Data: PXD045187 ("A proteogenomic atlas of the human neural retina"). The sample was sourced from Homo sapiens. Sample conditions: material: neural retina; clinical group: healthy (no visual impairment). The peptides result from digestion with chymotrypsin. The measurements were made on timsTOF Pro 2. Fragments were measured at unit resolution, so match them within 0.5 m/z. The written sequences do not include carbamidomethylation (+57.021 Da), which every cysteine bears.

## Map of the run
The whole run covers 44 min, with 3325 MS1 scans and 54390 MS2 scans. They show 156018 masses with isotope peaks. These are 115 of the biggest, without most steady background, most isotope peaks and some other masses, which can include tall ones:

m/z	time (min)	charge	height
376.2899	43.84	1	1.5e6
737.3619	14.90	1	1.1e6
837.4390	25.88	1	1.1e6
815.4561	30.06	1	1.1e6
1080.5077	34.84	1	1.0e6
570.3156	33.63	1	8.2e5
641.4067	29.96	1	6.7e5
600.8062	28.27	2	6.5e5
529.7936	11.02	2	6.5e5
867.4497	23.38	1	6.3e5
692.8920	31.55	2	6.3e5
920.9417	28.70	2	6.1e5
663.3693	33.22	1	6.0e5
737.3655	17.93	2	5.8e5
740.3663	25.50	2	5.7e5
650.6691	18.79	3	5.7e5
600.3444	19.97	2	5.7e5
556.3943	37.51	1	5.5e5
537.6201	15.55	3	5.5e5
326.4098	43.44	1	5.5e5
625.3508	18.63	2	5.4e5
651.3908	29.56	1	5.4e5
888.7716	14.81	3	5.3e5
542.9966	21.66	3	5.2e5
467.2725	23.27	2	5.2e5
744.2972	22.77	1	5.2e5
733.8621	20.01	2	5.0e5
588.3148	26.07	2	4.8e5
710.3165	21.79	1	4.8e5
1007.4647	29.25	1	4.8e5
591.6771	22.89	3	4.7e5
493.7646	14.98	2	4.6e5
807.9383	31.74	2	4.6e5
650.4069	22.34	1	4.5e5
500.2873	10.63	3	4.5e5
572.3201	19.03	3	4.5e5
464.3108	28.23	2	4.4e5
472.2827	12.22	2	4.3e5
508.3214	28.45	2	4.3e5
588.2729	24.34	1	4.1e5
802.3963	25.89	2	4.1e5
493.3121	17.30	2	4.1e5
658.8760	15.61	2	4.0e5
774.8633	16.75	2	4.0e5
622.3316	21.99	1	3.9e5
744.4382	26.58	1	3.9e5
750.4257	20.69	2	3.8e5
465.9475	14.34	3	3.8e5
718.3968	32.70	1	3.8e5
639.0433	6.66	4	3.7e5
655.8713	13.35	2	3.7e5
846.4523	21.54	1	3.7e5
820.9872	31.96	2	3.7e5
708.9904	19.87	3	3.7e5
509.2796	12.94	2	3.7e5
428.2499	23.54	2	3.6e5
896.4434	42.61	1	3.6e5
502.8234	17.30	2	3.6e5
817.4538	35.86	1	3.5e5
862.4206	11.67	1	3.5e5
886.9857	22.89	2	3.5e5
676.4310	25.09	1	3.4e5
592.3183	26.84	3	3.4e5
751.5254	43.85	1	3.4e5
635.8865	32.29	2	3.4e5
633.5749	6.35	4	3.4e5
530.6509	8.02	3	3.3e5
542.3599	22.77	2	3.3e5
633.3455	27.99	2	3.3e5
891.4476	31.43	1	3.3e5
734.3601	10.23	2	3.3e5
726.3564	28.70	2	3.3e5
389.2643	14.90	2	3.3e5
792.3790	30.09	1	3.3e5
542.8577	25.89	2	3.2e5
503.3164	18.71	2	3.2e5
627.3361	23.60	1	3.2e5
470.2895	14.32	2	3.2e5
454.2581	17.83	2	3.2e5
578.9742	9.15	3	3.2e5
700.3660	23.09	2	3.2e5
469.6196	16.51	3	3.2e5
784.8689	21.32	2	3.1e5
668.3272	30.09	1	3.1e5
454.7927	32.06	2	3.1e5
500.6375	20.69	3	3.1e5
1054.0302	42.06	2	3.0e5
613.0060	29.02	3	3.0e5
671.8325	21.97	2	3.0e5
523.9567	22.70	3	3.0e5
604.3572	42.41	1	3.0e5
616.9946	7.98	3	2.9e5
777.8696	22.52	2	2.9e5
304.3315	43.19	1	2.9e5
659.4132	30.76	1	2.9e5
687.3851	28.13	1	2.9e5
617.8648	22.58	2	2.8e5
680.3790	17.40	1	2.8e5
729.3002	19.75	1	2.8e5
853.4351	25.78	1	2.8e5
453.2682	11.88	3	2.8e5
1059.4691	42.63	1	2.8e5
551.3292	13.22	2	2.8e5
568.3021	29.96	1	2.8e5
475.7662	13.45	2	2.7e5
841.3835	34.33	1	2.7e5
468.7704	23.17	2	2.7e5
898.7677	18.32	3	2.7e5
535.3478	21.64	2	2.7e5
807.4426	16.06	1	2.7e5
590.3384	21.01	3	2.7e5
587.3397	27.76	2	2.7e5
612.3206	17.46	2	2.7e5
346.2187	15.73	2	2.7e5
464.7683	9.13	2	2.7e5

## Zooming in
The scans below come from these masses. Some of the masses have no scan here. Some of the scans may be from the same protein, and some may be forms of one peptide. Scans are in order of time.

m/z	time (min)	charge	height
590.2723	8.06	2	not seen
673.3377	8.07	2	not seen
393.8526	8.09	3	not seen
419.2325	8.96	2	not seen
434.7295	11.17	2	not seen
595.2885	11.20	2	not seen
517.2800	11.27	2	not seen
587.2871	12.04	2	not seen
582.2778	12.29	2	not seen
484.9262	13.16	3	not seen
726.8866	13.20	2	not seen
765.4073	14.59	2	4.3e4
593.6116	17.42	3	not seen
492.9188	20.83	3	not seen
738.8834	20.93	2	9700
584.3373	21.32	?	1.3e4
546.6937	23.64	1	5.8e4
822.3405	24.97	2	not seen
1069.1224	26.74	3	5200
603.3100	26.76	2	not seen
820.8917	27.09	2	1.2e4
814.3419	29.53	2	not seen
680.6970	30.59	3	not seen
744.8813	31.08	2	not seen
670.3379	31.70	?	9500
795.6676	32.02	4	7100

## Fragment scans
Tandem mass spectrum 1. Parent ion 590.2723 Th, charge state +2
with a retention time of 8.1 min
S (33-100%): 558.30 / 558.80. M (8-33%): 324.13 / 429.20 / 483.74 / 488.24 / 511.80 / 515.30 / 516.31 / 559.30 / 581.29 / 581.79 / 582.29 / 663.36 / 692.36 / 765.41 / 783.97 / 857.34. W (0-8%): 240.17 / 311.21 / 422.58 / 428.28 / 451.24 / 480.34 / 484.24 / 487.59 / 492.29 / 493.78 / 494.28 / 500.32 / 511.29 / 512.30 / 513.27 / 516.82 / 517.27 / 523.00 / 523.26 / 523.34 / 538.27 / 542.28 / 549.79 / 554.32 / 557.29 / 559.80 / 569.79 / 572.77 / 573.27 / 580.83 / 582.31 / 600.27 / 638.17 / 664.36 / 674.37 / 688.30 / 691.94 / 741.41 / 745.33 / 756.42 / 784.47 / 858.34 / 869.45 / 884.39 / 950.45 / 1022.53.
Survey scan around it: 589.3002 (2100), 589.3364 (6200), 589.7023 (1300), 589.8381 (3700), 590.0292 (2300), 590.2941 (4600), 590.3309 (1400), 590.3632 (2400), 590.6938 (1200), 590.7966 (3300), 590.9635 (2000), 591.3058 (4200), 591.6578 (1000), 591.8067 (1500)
Peak identities: 311.21 y5++, 488.24 b4+, 492.29 y4+, 542.28 b5-NH3+, 559.30 b5+, 581.29 p-H2O++, 674.37 y6-H2O+, 688.30 b6+, 692.36 y6+, 745.33 b7+, 884.39 b8-NH3+
Best match: SREDAEGRLM(+15.99) (0.90)
Source protein: Neurofilament light polypeptide (NEFL, P07196)

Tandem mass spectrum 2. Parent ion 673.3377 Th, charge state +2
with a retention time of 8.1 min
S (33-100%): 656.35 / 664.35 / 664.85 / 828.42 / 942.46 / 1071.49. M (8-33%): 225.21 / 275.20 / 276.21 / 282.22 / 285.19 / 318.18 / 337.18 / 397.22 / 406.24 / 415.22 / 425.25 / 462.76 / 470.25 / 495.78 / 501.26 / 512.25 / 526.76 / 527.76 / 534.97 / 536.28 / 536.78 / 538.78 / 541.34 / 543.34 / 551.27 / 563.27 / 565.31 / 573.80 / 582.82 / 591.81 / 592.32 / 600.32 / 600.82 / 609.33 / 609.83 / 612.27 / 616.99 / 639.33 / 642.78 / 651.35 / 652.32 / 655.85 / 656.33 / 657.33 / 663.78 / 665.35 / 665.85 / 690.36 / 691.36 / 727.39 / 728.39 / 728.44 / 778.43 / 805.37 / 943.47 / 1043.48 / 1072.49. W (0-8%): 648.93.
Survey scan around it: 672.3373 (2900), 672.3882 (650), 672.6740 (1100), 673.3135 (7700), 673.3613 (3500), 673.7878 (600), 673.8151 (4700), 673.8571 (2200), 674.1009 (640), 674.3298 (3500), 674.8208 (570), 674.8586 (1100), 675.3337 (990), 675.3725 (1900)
Peak identities: 275.20 y2+, 501.26 y4-NH3+, 538.78 y10++, 541.34 b5+, 639.33 b6-NH3+, 656.35 b6+, 657.33 b6+ isotope, 664.35 p-H2O++, 690.36 y6+, 727.39 b7+, 805.37 y7+, 828.42 b8+, 942.46 b9+, 943.47 b9+ isotope, 1071.49 b10+, 1072.49 b10+ isotope
Best match: RLAAEDATNEKQ (0.99)
Source protein: Neurofilament light polypeptide (NEFL, P07196)

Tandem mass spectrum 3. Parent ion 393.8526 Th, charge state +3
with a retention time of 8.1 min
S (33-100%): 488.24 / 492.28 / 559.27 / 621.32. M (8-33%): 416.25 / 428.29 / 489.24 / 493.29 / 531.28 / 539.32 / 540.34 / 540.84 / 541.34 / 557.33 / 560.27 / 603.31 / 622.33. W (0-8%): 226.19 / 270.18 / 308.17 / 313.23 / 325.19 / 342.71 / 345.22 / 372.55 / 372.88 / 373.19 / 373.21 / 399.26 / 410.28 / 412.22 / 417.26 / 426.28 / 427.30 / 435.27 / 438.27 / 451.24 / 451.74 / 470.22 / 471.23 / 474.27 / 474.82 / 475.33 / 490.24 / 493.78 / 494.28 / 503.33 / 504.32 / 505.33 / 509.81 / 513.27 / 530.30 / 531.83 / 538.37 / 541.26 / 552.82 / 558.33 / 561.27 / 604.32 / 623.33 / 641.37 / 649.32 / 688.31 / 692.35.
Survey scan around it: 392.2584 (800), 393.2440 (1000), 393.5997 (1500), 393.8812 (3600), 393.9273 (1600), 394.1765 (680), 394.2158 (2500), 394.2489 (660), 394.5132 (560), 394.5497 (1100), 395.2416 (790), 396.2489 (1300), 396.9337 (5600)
Same neutral mass as scan 1, at another charge and at about the same time. Shared peaks include scan 1's b4+, b5+, b6+, y4+ and y6+.
Peak identities: 226.19 b2-H2O+, 435.27 y3+, 470.22 b4-H2O+, 488.24 b4+, 489.24 b4+ isotope, 492.28 y4+, 493.29 y4+ isotope, 559.27 b5+, 560.27 b5+ isotope, 621.32 y5+, 622.33 y5+ isotope, 688.31 b6+, 692.35 y6+
Best match: SREDAEGRLM(+15.99) (0.99)
Source protein: Neurofilament light polypeptide (NEFL, P07196)

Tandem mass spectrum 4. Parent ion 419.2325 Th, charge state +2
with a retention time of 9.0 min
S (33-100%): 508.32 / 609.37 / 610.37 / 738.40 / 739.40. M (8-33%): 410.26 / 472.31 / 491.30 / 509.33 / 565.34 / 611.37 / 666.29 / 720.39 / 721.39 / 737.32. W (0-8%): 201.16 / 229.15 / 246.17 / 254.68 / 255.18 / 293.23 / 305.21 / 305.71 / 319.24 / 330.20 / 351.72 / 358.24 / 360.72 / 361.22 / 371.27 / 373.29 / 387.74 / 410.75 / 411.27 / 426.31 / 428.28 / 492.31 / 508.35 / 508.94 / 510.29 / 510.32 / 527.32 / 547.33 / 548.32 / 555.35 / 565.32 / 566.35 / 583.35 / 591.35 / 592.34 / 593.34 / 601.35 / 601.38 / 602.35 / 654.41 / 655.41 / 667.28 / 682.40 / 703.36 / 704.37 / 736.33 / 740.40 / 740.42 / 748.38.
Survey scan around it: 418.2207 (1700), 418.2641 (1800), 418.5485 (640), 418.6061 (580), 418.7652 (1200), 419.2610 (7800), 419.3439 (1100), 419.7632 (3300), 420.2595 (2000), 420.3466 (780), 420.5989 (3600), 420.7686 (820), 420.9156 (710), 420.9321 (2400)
Peak identities: 201.16 a2+, 229.15 b2+, 255.18 y2+, 330.20 b3+, 410.26 p-H2O++, 491.30 y4-NH3+, 492.31 y4-NH3+ isotope, 508.32 y4+, 565.34 b5-H2O+, 583.35 b5+, 591.35 y5-H2O+, 592.34 y5-NH3+, 593.34 y5-NH3+ isotope, 609.37 y5+, 610.37 y5+ isotope, 682.40 b6+, 720.39 y6-H2O+, 738.40 y6+, 739.40 y6+ isotope
Best match: VETPRVH (0.99)
Source protein: Neurofilament light polypeptide (NEFL, P07196)

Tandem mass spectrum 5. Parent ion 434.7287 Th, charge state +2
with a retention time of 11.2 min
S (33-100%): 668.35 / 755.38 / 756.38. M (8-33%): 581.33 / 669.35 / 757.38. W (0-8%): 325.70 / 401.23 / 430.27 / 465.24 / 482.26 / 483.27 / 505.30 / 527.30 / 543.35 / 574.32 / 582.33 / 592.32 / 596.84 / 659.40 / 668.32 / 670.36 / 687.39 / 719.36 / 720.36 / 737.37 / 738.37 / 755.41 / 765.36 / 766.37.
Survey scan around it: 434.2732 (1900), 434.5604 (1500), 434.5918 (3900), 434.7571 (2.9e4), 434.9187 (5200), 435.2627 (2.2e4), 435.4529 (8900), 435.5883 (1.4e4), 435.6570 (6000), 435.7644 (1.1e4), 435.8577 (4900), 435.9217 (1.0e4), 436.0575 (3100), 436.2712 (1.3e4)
Peak identities: 465.24 y4-NH3+, 482.26 y4+, 483.27 y4+ isotope, 543.35 b5+, 581.33 y5+, 582.33 y5+ isotope, 668.35 y6+, 687.39 b7+, 737.37 y7-H2O+, 755.38 y7+
Best match: ISSVRSGY (0.99)
Source protein: Neurofilament light polypeptide (NEFL, P07196)

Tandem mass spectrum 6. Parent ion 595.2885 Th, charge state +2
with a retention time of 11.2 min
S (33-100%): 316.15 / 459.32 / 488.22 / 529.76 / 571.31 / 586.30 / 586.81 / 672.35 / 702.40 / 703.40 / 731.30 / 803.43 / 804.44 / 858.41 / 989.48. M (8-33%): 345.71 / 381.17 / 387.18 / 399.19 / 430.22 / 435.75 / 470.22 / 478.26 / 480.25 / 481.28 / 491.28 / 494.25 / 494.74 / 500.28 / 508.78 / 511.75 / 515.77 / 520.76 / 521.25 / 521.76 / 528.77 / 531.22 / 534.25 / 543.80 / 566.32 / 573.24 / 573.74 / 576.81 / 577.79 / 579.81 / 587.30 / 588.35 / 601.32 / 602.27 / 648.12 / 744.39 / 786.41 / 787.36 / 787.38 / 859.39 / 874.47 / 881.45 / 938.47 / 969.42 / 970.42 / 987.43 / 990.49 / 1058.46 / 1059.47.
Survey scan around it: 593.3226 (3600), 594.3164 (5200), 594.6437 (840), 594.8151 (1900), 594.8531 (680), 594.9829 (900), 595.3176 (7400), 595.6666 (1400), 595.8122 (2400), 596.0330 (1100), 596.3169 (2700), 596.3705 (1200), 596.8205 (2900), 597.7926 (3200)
Peak identities: 316.15 b3+, 387.18 b4+, 459.32 y4+, 470.22 b5-H2O+, 488.22 b5+, 529.76 b10++, 586.30 p-H2O++, 588.35 y5+, 702.40 y6+, 703.40 y6+ isotope, 731.30 b7+, 786.41 y7-NH3+, 787.36 y7-NH3+ isotope, 803.43 y7+, 804.44 y7+ isotope, 874.47 y8+, 969.42 b9-H2O+, 970.42 b9-NH3+, 987.43 b9+, 989.48 y9+, 990.49 y9+ isotope, 1058.46 b10+
Best match: AEDATNEKQAL (0.99)
Source protein: Neurofilament light polypeptide (NEFL, P07196)

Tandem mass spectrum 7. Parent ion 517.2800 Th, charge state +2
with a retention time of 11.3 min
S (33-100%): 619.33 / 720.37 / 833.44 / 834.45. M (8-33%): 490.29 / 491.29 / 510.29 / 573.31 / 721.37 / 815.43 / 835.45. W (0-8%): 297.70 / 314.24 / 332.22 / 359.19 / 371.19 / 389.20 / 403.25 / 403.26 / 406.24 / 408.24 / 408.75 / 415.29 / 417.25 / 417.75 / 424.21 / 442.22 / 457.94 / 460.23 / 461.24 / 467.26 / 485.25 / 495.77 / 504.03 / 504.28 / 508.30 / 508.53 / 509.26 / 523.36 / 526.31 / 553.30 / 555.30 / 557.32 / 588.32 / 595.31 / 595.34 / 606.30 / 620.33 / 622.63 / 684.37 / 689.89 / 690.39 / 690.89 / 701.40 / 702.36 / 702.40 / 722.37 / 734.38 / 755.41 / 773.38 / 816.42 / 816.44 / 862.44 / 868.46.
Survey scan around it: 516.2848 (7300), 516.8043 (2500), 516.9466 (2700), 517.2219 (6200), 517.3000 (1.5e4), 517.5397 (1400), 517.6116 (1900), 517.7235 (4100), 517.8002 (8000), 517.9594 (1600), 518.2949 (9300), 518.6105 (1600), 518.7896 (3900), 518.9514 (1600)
Peak identities: 332.22 y3+, 403.25 y4+, 415.29 b4+, 490.29 y5+, 491.29 y5+ isotope, 526.31 b5-H2O+, 619.33 y6+, 620.33 y6+ isotope, 684.37 b7-H2O+, 720.37 y7+, 721.37 y7+ isotope, 755.41 b8-H2O+, 773.38 b8+, 815.43 y8-H2O+, 833.44 y8+, 834.45 y8+ isotope
Best match: TVLTESAAKN (0.99)
Source protein: Neurofilament light polypeptide (NEFL, P07196)

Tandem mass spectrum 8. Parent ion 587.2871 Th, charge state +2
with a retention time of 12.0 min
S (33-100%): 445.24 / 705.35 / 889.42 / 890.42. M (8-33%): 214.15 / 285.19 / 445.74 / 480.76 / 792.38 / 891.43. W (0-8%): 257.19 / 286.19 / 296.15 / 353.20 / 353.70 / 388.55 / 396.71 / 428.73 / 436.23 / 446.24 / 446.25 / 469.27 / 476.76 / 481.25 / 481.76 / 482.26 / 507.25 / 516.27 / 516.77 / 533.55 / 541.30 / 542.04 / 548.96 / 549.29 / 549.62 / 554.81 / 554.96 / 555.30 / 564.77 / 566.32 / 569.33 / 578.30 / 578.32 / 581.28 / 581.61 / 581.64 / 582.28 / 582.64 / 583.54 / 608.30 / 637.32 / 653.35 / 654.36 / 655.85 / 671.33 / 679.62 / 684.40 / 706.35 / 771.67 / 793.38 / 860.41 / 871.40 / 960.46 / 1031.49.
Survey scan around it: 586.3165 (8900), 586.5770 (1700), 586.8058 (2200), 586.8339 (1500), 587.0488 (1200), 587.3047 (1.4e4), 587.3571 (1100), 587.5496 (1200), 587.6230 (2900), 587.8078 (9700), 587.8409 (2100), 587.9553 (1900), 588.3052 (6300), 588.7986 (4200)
Peak identities: 214.15 b3+, 257.19 a4+, 285.19 b4+, 353.20 y7++, 445.24 y9++, 469.27 b6+, 480.76 y10++, 516.27 y11++, 566.32 b7+, 578.30 p-H2O++, 608.30 y6+, 705.35 y7+, 706.35 y7+ isotope, 792.38 y8+, 793.38 y8+ isotope, 871.40 y9-H2O+, 889.42 y9+, 890.42 y9+ isotope, 960.46 y10+, 1031.49 y11+
Best match: AAAAPSPGSARSM (0.99)
Source protein: Cdc42 effector protein 4 (CDC42EP4, Q9H3Q1)

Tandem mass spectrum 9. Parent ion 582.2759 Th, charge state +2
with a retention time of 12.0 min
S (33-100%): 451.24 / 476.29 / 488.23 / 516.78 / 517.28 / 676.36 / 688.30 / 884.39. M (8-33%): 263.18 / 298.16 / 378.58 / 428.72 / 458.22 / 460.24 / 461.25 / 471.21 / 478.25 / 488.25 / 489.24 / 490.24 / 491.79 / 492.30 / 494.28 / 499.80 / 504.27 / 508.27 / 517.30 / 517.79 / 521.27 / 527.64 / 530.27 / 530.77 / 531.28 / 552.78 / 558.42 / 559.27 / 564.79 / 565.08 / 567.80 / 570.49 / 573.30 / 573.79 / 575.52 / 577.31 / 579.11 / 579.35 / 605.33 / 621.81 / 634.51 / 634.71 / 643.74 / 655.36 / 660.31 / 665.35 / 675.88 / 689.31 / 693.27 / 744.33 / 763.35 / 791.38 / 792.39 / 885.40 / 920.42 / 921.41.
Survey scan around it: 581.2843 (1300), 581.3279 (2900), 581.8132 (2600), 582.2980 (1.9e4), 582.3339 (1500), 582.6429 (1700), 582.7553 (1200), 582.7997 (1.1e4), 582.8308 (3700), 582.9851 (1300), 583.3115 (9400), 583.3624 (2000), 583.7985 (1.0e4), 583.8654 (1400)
Compared with scan 1, this peptide measures about 15.99 Da lighter. Shared peaks include scan 1's b4+, b5+ and b6+. Moved by the same mass: scan 1's y4+ to 476.29, y6+ to 676.36.
Peak identities: 263.18 y2+, 451.24 b8++, 458.22 y4-H2O+, 460.24 a4+, 471.21 b4-NH3+, 476.29 y4+, 488.23 b4+, 559.27 b5+, 573.30 p-H2O++, 605.33 y5+, 676.36 y6+, 688.30 b6+, 689.31 b6+ isotope, 791.38 y7+, 792.39 y7+ isotope, 884.39 b8-NH3+, 885.40 b8-NH3+ isotope, 920.42 y8+, 921.41 y8+ isotope
Best match: SREDAEGRLM (0.99)
Source protein: Neurofilament light polypeptide (NEFL, P07196)

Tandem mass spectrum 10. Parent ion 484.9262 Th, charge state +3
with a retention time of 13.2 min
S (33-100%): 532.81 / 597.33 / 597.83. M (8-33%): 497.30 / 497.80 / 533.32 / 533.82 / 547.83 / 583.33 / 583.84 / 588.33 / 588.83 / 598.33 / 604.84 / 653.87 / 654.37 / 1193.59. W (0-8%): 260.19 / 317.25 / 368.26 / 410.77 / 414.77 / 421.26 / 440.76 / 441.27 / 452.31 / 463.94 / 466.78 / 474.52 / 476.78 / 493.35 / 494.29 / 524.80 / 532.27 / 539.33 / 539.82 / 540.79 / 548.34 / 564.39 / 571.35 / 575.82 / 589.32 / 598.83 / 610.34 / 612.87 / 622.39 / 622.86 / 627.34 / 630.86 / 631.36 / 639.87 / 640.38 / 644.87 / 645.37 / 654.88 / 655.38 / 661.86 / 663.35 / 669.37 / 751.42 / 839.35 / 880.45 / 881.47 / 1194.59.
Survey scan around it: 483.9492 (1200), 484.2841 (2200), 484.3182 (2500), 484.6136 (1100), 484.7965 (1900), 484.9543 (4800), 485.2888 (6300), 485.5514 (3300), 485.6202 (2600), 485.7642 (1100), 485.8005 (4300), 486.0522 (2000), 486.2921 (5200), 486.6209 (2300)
Peak identities: 260.19 y2+, 440.76 b7++, 493.35 b4+, 497.30 b8++, 532.81 b9++, 588.33 b10-H2O++, 597.33 b10++, 622.39 b5+, 653.87 b11++ or y11-H2O++, 751.42 b6+, 880.45 b7+, 881.47 b7+ isotope, 1193.59 b10+, 1194.59 b10+ isotope
Best match: KKVHEEEIAELQ (0.99)
Source protein: Neurofilament light polypeptide (NEFL, P07196)

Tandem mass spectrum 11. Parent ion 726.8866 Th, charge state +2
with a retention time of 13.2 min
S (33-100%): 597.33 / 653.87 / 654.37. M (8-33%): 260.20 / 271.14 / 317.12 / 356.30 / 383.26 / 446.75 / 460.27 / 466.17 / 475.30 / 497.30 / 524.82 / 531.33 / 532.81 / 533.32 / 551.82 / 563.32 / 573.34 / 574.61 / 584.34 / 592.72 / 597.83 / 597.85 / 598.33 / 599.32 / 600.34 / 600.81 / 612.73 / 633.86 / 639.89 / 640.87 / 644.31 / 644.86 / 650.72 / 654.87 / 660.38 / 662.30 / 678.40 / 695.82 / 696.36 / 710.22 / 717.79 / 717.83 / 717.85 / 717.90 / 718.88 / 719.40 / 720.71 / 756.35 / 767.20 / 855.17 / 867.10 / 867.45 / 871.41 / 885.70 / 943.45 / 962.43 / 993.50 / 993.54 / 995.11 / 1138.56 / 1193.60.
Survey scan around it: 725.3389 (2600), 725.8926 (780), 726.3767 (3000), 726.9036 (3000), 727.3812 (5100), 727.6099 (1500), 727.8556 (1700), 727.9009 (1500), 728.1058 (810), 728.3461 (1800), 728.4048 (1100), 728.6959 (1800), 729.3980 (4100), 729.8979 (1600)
The same neutral mass as scan 10, in a different charge state and at about the same time. Shared peaks include scan 10's b10+, b10++ and y2+.
Peak identities: 260.20 y2+, 356.30 b3+, 460.27 y4+, 475.30 b4-H2O+, 573.34 y5+, 597.33 b10++, 653.87 b11++ or y11-H2O++, 717.90 p-H2O++, 943.45 y8-NH3+, 993.50 b8+, 1193.60 b10+
Best match: KKVHEEEIAELQ (0.99)
Source protein: Neurofilament light polypeptide (NEFL, P07196)

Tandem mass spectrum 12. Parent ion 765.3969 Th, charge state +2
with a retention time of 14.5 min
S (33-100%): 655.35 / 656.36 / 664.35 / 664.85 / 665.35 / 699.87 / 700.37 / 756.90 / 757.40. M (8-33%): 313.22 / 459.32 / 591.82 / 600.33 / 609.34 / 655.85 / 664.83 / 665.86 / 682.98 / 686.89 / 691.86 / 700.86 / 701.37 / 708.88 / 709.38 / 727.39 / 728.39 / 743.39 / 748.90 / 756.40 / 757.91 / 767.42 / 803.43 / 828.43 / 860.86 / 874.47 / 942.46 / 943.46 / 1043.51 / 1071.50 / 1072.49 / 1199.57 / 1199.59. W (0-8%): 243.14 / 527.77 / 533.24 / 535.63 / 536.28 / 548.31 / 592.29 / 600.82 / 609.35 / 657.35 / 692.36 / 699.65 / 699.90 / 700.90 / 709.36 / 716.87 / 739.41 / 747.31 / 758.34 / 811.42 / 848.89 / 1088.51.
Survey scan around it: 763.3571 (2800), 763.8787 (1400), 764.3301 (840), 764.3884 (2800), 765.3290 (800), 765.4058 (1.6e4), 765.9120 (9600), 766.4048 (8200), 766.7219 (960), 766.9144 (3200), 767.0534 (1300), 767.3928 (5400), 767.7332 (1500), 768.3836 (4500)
Relative to scan 2, the neutral mass is about 184.12 Da heavier. Shared peaks include scan 2's b6+, b7+, b8+, b9+ and b10+. Shifted by that mass: that scan's y2+ to 459.32 (y4+ here), y6+ to 874.47 (y8+ here).
Peak identities: 313.22 a3+ or y3-H2O+, 459.32 y4+, 536.28 b10++, 600.33 b11++, 656.36 b6+, 657.35 b6+ isotope, 664.35 b12++, 699.87 b13++, 709.38 b7-H2O+, 727.39 b7+, 728.39 b7+ isotope, 756.40 p-H2O++, 803.43 y7+, 811.42 b8-NH3+, 828.43 b8+, 874.47 y8+, 942.46 b9+, 1043.51 a10+, 1071.50 b10+, 1199.59 b11+
Best match: RLAAEDATNEKQAL (0.99)
Source protein: Neurofilament light polypeptide (NEFL, P07196)

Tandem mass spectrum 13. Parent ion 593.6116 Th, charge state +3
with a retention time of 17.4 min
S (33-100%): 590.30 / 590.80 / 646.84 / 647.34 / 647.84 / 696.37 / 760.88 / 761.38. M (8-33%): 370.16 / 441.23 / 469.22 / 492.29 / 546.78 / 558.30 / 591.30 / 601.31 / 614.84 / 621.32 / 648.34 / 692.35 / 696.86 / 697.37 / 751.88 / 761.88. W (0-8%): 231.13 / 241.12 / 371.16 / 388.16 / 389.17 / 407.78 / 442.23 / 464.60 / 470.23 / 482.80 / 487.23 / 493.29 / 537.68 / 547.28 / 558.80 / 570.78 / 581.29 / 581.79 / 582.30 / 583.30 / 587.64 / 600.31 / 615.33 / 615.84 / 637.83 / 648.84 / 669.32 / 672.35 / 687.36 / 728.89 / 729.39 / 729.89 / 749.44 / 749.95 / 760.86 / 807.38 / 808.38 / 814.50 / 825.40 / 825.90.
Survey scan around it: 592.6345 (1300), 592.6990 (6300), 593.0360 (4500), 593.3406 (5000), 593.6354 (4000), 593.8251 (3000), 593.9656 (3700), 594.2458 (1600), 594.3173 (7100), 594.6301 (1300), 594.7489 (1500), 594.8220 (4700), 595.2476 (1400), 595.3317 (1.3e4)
Against scan 3, the neutral mass is about 599.28 Da heavier. Recurring here: scan 3's y4+, y5+ and y6+.
Peak identities: 231.13 a2+, 241.12 b2-H2O+, 370.16 b3-H2O+, 371.16 b3-H2O+ isotope, 388.16 b3+, 487.23 b4+, 492.29 y4+, 493.29 y4+ isotope, 546.78 y9++, 590.30 y10++, 600.31 b5+, 621.32 y5+, 646.84 y11++, 669.32 b6-H2O+, 687.36 b6+, 692.35 y6+, 696.37 y12++, 751.88 y13-H2O++, 760.88 y13++
Best match: EEEVLSREDAEGRLM(+15.99) (0.99)
Source protein: Neurofilament light polypeptide (NEFL, P07196)

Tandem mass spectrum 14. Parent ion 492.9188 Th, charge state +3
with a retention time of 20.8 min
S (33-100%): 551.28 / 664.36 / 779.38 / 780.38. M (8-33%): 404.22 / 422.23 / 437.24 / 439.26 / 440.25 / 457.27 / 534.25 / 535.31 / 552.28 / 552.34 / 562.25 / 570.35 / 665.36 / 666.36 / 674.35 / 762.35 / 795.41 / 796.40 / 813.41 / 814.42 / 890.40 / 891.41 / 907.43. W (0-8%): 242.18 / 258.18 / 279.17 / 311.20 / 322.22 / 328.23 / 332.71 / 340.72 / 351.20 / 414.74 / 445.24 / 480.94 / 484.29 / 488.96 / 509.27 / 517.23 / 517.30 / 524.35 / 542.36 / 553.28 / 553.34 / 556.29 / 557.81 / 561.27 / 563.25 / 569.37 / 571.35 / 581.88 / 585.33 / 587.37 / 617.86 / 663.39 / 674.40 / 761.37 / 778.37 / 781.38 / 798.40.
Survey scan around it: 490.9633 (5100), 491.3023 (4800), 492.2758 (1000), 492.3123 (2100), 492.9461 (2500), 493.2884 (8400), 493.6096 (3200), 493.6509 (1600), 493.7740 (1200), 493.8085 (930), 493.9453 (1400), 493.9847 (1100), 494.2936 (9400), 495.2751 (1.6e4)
Peak identities: 258.18 b2+, 311.20 b3-H2O+, 322.22 y2+, 332.71 y5++, 437.24 y3+, 439.26 b4-H2O+, 457.27 b4+, 534.25 y4-NH3+, 551.28 y4+, 552.28 y4+ isotope, 570.35 b5+, 571.35 b5+ isotope, 664.36 y5+, 665.36 y5+ isotope, 674.35 y11++, 761.37 y6-H2O+, 762.35 y6-NH3+, 779.38 y6+, 780.38 y6+ isotope, 795.41 b7-H2O+, 813.41 b7+, 814.42 b7+ isotope, 890.40 y7-NH3+, 907.43 y7+
Best match: EKAQLQDLNDRF (0.99)
Source protein: Neurofilament light polypeptide (NEFL, P07196)

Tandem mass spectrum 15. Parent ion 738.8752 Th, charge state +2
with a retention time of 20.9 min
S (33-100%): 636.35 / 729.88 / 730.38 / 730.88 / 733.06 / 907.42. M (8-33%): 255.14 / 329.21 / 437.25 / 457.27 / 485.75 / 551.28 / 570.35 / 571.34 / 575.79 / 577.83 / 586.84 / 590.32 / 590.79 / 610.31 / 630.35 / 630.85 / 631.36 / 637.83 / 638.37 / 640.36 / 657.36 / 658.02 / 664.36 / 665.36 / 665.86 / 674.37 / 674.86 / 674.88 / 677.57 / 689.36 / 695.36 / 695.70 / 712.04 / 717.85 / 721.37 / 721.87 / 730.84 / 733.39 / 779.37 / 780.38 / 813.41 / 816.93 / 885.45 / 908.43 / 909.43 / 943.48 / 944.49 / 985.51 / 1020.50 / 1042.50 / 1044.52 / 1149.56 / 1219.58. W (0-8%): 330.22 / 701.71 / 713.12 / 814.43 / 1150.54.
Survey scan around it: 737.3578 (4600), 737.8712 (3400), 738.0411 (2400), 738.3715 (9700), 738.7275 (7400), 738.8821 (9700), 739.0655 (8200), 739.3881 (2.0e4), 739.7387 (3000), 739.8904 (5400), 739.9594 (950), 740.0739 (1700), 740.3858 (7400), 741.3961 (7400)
Same neutral mass as scan 14, in a different charge state and at about the same time. Recurring here: that scan's b5+, b7+, y3+, y4+, y5+, y6+, y7+ and y11++.
Peak identities: 329.21 b3+, 437.25 y3+, 457.27 b4+, 551.28 y4+, 570.35 b5+, 610.31 y10++, 664.36 y5+, 665.36 y5+ isotope, 674.37 y11++, 729.88 p-H2O++, 779.37 y6+, 813.41 b7+, 814.43 b7+ isotope, 907.42 y7+, 908.43 y7+ isotope, 1020.50 y8+, 1219.58 y10+
Best match: EKAQLQDLNDRF (0.99)
Source protein: Neurofilament light polypeptide (NEFL, P07196)

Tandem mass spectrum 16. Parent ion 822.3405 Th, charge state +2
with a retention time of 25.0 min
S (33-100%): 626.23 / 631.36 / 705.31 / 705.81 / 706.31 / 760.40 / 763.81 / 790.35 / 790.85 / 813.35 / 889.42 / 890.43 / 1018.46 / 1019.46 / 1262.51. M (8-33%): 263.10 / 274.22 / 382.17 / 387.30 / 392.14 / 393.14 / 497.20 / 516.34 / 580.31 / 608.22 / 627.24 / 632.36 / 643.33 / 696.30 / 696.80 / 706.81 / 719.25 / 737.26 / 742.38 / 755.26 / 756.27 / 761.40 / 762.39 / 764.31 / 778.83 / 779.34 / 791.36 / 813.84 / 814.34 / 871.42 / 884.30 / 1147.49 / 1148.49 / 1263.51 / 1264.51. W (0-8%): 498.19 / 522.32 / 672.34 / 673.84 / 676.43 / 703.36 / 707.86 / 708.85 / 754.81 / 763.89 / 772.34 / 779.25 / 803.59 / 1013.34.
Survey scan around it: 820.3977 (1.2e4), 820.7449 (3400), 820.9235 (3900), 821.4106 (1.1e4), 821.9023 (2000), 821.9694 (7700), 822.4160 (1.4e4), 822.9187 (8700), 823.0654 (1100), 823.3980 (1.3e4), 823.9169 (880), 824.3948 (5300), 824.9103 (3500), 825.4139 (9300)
Peak identities: 274.22 y2+, 382.17 b3+, 387.30 y3+, 497.20 b4+, 498.19 b4+ isotope, 516.34 y4+, 608.22 b5-H2O+, 626.23 b5+, 627.24 b5+ isotope, 631.36 y5+, 632.36 y5+ isotope, 696.30 y11-H2O++, 705.31 y11++, 737.26 b6-H2O+, 742.38 y6-H2O+, 754.81 b12-H2O++, 755.26 b6+, 756.27 b6+ isotope, 760.40 y6+, 761.40 y6+ isotope, 763.81 b12++, 778.83 y12++, 813.35 p-H2O++, 871.42 y7-H2O+, 884.30 b7+, 889.42 y7+, 890.43 y7+ isotope, 1013.34 b8+, 1018.46 y8+, 1147.49 y9+, 1148.49 y9+ isotope, 1262.51 y10+, 1263.51 y10+ isotope
Best match: SFM(+15.99)DEEEEDEIRV (0.99)
Source protein: Cdc42 effector protein 4 (CDC42EP4, Q9H3Q1)

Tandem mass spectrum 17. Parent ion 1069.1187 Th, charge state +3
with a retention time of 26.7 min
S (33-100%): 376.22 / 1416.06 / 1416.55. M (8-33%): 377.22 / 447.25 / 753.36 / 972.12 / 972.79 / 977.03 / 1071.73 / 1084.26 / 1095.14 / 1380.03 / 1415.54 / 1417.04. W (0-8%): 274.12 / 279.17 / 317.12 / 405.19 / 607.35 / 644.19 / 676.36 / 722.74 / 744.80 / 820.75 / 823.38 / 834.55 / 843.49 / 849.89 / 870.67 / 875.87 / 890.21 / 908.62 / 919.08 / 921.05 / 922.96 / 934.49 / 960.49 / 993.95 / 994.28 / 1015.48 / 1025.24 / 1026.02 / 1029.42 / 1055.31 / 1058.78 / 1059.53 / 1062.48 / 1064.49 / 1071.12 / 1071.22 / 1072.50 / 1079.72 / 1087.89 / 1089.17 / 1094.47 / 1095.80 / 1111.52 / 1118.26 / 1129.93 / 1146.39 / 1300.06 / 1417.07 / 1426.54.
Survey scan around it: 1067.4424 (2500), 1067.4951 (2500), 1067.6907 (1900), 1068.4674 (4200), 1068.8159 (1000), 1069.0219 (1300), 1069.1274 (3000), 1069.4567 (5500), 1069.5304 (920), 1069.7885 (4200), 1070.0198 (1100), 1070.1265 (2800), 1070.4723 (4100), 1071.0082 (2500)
Peak identities: 279.17 y2+, 376.22 y3+, 377.22 y3+ isotope, 447.25 y4+, 676.36 y6+, 908.62 b16++, 1029.42 b8+, 1071.73 y11-H2O+, 1089.17 y22++, 1094.47 b20++, 1129.93 b21++, 1380.03 b26++, 1416.06 b27++
Best match: DKEEWDPEEGEGGYHGDEGAAGTITQAPPY (0.90)
Source protein: Cdc42 effector protein 4 (CDC42EP4, Q9H3Q1)

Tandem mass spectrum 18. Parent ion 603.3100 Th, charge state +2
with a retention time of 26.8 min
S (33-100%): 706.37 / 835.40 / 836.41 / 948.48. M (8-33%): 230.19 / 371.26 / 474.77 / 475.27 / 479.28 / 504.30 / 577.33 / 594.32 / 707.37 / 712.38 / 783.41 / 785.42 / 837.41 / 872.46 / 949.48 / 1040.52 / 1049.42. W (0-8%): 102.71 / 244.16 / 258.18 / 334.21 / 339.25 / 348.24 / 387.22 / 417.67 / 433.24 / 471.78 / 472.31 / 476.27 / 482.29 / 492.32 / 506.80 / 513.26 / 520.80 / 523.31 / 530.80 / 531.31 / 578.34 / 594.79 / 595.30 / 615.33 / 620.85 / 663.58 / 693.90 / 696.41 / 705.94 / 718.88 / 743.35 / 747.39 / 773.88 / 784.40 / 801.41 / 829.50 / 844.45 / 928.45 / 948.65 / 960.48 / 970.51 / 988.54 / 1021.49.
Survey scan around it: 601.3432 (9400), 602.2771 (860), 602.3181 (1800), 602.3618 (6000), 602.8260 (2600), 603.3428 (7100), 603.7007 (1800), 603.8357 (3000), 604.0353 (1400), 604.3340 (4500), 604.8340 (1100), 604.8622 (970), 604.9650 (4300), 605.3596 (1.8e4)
Peak identities: 230.19 a3+, 258.18 b3+, 334.21 y3+, 371.26 b4+, 472.31 a5+, 474.77 y8++, 482.29 b5-H2O+, 531.31 y9++, 577.33 y5+, 578.34 y5+ isotope, 594.32 p-H2O++, 706.37 y6+, 707.37 y6+ isotope, 785.42 b7+, 835.40 y7+, 836.41 y7+ isotope, 844.45 a8+, 872.46 b8+, 948.48 y8+, 1040.52 b10+
Best match: SGILEERSPAF (0.99)
Source protein: Cdc42 effector protein 4 (CDC42EP4, Q9H3Q1)

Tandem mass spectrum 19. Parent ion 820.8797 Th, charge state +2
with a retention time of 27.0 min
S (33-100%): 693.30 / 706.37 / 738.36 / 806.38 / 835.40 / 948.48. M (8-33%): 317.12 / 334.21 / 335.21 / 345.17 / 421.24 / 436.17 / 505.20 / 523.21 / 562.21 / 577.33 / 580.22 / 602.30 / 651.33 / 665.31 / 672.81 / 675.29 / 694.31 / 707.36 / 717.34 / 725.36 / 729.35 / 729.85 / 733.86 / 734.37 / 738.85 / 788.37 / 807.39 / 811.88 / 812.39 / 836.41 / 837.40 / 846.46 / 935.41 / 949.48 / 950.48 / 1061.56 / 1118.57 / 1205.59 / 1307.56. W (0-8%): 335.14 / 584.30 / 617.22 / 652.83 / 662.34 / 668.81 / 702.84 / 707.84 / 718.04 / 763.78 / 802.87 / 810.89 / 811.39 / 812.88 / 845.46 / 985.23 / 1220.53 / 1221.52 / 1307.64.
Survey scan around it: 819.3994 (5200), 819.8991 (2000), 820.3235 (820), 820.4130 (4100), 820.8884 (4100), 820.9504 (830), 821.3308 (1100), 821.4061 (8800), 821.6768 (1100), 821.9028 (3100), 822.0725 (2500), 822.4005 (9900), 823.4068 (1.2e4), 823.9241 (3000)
Against scan 18, this peptide measures about 435.14 Da heavier. Recurring here: scan 18's y3+, y5+, y6+, y7+ and y8+. Shifted by that mass: that scan's b3+ to 693.30 (b7+ here), b4+ to 806.38 (b8+ here), b7+ to 1220.53 (b11+ here), b8+ to 1307.56 (b12+ here).
Peak identities: 317.12 b3-H2O+, 334.21 y3+, 335.14 b3+, 421.24 y4+, 436.17 b4+, 505.20 b5-H2O+, 523.21 b5+, 562.21 b6-H2O+, 577.33 y5+, 580.22 b6+, 665.31 a7+, 675.29 b7-H2O+, 693.30 b7+, 694.31 b7+ isotope, 702.84 b13++, 706.37 y6+, 707.36 y6+ isotope, 733.86 y13++, 738.36 b14++, 788.37 b8-H2O+, 806.38 b8+, 807.39 b8+ isotope, 811.88 p-H2O++, 835.40 y7+, 836.41 y7+ isotope, 935.41 b9+, 948.48 y8+, 949.48 y8+ isotope, 1061.56 y9+, 1118.57 y10+, 1205.59 y11+, 1220.53 b11+, 1307.56 b12+
Best match: SSCTSGILEERSPAF (0.99)
Source protein: Cdc42 effector protein 4 (CDC42EP4, Q9H3Q1)

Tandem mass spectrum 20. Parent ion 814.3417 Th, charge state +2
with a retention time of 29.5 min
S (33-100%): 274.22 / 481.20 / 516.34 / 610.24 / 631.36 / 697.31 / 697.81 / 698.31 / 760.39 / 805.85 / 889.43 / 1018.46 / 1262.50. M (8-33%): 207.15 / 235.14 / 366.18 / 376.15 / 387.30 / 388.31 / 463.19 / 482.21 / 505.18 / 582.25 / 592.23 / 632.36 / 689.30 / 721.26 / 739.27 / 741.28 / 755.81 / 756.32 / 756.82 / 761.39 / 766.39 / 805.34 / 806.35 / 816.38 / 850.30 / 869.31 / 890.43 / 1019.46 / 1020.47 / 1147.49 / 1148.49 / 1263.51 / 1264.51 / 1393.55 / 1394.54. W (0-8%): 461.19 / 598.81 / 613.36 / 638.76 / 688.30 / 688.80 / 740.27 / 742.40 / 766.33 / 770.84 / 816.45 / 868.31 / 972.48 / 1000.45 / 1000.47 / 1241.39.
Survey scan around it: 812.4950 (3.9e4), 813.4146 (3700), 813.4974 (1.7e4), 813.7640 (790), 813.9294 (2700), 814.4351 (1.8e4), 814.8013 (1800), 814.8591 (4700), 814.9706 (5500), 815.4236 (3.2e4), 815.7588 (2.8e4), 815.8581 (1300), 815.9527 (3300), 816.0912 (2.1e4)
Compared with scan 16, this peptide measures about 16.00 Da lighter. The peaks in common include that scan's y3+, y4+, y5+, y6+, y7+, y8+, y9+ and y10+. Shifted by that mass: that scan's b3+ to 366.18, b4+ to 481.20, b5+ to 610.24, b6+ to 739.27, b7+ to 868.31.
Peak identities: 207.15 a2+, 235.14 b2+, 274.22 y2+, 366.18 b3+, 387.30 y3+, 463.19 b4-H2O+, 481.20 b4+, 516.34 y4+, 582.25 a5+, 592.23 b5-H2O+, 610.24 b5+, 613.36 y5-H2O+, 631.36 y5+, 632.36 y5+ isotope, 688.30 y11-H2O++, 697.31 y11++, 721.26 b6-H2O+, 739.27 b6+, 740.27 b6+ isotope, 755.81 b12++, 760.39 y6+, 761.39 y6+ isotope, 770.84 y12++, 805.34 p-H2O++, 850.30 b7-H2O+, 868.31 b7+, 889.43 y7+, 890.43 y7+ isotope, 1000.45 y8-H2O+, 1018.46 y8+, 1019.46 y8+ isotope, 1147.49 y9+, 1148.49 y9+ isotope, 1241.39 b10+, 1262.50 y10+, 1263.51 y10+ isotope, 1393.55 y11+, 1394.54 y11+ isotope
Best match: SFMDEEEEDEIRV (0.99)
Source protein: Cdc42 effector protein 4 (CDC42EP4, Q9H3Q1)

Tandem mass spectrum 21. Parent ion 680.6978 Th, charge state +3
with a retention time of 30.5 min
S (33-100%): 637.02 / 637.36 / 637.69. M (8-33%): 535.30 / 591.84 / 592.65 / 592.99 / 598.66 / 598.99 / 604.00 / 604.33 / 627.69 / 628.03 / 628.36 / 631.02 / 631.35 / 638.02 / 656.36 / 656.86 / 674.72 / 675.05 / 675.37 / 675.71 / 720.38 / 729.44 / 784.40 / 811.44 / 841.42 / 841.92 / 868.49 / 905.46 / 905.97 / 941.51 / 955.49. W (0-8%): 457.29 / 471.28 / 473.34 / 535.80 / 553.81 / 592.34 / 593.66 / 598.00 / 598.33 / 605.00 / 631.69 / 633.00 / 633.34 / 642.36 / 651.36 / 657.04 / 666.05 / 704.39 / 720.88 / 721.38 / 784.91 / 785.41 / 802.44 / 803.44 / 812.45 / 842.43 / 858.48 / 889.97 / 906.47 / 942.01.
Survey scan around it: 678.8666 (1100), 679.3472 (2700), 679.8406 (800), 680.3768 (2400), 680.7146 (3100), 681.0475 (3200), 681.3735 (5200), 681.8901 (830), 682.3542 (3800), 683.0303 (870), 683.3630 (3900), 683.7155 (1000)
Peak identities: 473.34 y4+, 535.30 b9++, 591.84 b10++, 637.36 b16+++, 656.36 b11++, 675.05 p-H2O+++, 704.39 b6+, 720.38 b12++, 729.44 y6+, 784.40 b13++, 803.44 b7+, 811.44 y13++, 841.42 b14++ or y7-NH3+, 858.48 y7+, 905.46 b15++, 941.51 y15++
Best match: ASFIERVHELEQQNKVL (0.99)
Source protein: Neurofilament light polypeptide (NEFL, P07196)

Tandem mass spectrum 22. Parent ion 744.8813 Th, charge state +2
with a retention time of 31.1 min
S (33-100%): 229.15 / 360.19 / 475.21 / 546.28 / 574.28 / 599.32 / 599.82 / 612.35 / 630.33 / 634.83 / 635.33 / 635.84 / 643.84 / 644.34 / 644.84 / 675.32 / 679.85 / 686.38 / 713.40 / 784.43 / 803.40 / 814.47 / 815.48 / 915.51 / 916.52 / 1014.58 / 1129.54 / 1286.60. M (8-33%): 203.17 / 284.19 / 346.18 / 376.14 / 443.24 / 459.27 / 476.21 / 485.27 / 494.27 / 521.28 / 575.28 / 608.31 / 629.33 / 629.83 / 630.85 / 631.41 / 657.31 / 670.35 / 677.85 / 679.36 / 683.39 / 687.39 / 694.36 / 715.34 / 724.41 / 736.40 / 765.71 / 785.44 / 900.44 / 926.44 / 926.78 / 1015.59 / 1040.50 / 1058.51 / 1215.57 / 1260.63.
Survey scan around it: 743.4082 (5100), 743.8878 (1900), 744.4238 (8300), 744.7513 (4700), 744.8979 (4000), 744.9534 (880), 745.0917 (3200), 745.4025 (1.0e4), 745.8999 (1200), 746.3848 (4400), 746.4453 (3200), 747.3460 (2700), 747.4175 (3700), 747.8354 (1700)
Peak identities: 203.17 y2+, 229.15 b2+, 360.19 b3+, 475.21 b4+, 476.21 b4+ isotope, 546.28 a5+, 574.28 b5+, 575.28 b5+ isotope, 608.31 b11++, 630.85 y12++, 643.84 b12++, 657.31 b6-H2O+, 675.32 b6+, 679.36 b13++, 686.38 y7+, 687.39 y7+ isotope, 803.40 b7+, 814.47 y8+, 815.48 y8+ isotope, 900.44 b8+, 915.51 y9+, 916.52 y9+ isotope, 1014.58 y10+, 1015.59 y10+ isotope, 1129.54 y11+, 1215.57 b11+, 1260.63 y12+, 1286.60 b12+
Best match: VEMDVTKPDLSAAL (0.99)
Source protein: Neurofilament light polypeptide (NEFL, P07196)

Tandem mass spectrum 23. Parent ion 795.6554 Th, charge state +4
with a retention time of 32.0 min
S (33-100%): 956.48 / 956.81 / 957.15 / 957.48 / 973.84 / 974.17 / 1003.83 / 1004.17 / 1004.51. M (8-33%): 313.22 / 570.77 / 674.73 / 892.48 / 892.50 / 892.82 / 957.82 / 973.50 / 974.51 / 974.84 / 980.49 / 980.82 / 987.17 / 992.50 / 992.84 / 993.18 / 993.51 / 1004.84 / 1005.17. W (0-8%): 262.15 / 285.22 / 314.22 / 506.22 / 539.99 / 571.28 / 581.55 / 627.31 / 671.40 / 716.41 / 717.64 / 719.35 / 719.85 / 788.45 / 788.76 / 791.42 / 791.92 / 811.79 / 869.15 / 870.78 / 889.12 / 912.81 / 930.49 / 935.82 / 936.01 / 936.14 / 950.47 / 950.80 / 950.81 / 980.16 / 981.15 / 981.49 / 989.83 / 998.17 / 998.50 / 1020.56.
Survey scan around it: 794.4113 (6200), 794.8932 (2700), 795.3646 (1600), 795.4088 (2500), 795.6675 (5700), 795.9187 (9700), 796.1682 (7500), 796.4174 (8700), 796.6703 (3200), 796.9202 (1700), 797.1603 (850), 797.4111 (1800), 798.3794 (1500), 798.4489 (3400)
Peak identities: 262.15 y2+, 313.22 b4+, 506.22 y4+, 570.77 y10++, 892.50 b27+++, 956.48 y8+, 973.84 b29+++, 980.49 y28+++, 992.84 b30+++, 1004.17 y29+++
Best match: AVAAPPLARQEGKAGPDLPSLPSHALEDEGW (0.90)
Source protein: Cdc42 effector protein 4 (CDC42EP4, Q9H3Q1)

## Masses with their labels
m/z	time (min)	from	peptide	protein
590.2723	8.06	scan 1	SREDAEGRLM(+15.99)	NEFL
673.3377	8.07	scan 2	RLAAEDATNEKQ	NEFL
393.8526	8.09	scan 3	SREDAEGRLM(+15.99)	NEFL
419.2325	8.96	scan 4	VETPRVH	NEFL
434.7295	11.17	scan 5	ISSVRSGY	NEFL
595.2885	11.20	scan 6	AEDATNEKQAL	NEFL
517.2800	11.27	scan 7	TVLTESAAKN	NEFL
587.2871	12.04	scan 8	AAAAPSPGSARSM	CDC42EP4
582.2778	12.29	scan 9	SREDAEGRLM	NEFL
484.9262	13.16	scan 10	KKVHEEEIAELQ	NEFL
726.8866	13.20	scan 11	KKVHEEEIAELQ	NEFL
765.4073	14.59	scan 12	RLAAEDATNEKQAL	NEFL
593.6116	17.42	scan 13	EEEVLSREDAEGRLM(+15.99)	NEFL
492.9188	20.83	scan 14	EKAQLQDLNDRF	NEFL
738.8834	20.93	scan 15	EKAQLQDLNDRF	NEFL
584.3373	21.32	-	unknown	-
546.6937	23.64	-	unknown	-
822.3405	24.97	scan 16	SFM(+15.99)DEEEEDEIRV	CDC42EP4
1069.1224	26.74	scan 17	DKEEWDPEEGEGGYHGDEGAAGTITQAPPY	CDC42EP4
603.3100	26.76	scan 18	SGILEERSPAF	CDC42EP4
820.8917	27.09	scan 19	SSCTSGILEERSPAF	CDC42EP4
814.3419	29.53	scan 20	SFMDEEEEDEIRV	CDC42EP4
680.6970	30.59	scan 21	ASFIERVHELEQQNKVL	NEFL
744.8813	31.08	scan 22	VEMDVTKPDLSAAL	NEFL
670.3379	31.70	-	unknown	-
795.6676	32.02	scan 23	AVAAPPLARQEGKAGPDLPSLPSHALEDEGW	CDC42EP4

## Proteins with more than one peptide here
- Scans 1, 2, 3, 4, 5, 6, 7, 9, 10, 11, 12, 13, 14, 15, 21 and 22: 12 peptides of Neurofilament light polypeptide (NEFL, P07196). These scans cover residues 19-33, 90-118, 147-160, 179-193, 224-235, 245-258 and 285-294 of its 543 residues.
- Scans 8, 16, 17, 18, 19, 20 and 23: 6 peptides of Cdc42 effector protein 4 (CDC42EP4, Q9H3Q1). These scans cover residues 226-299, 311-325 and 344-356 of its 356 residues.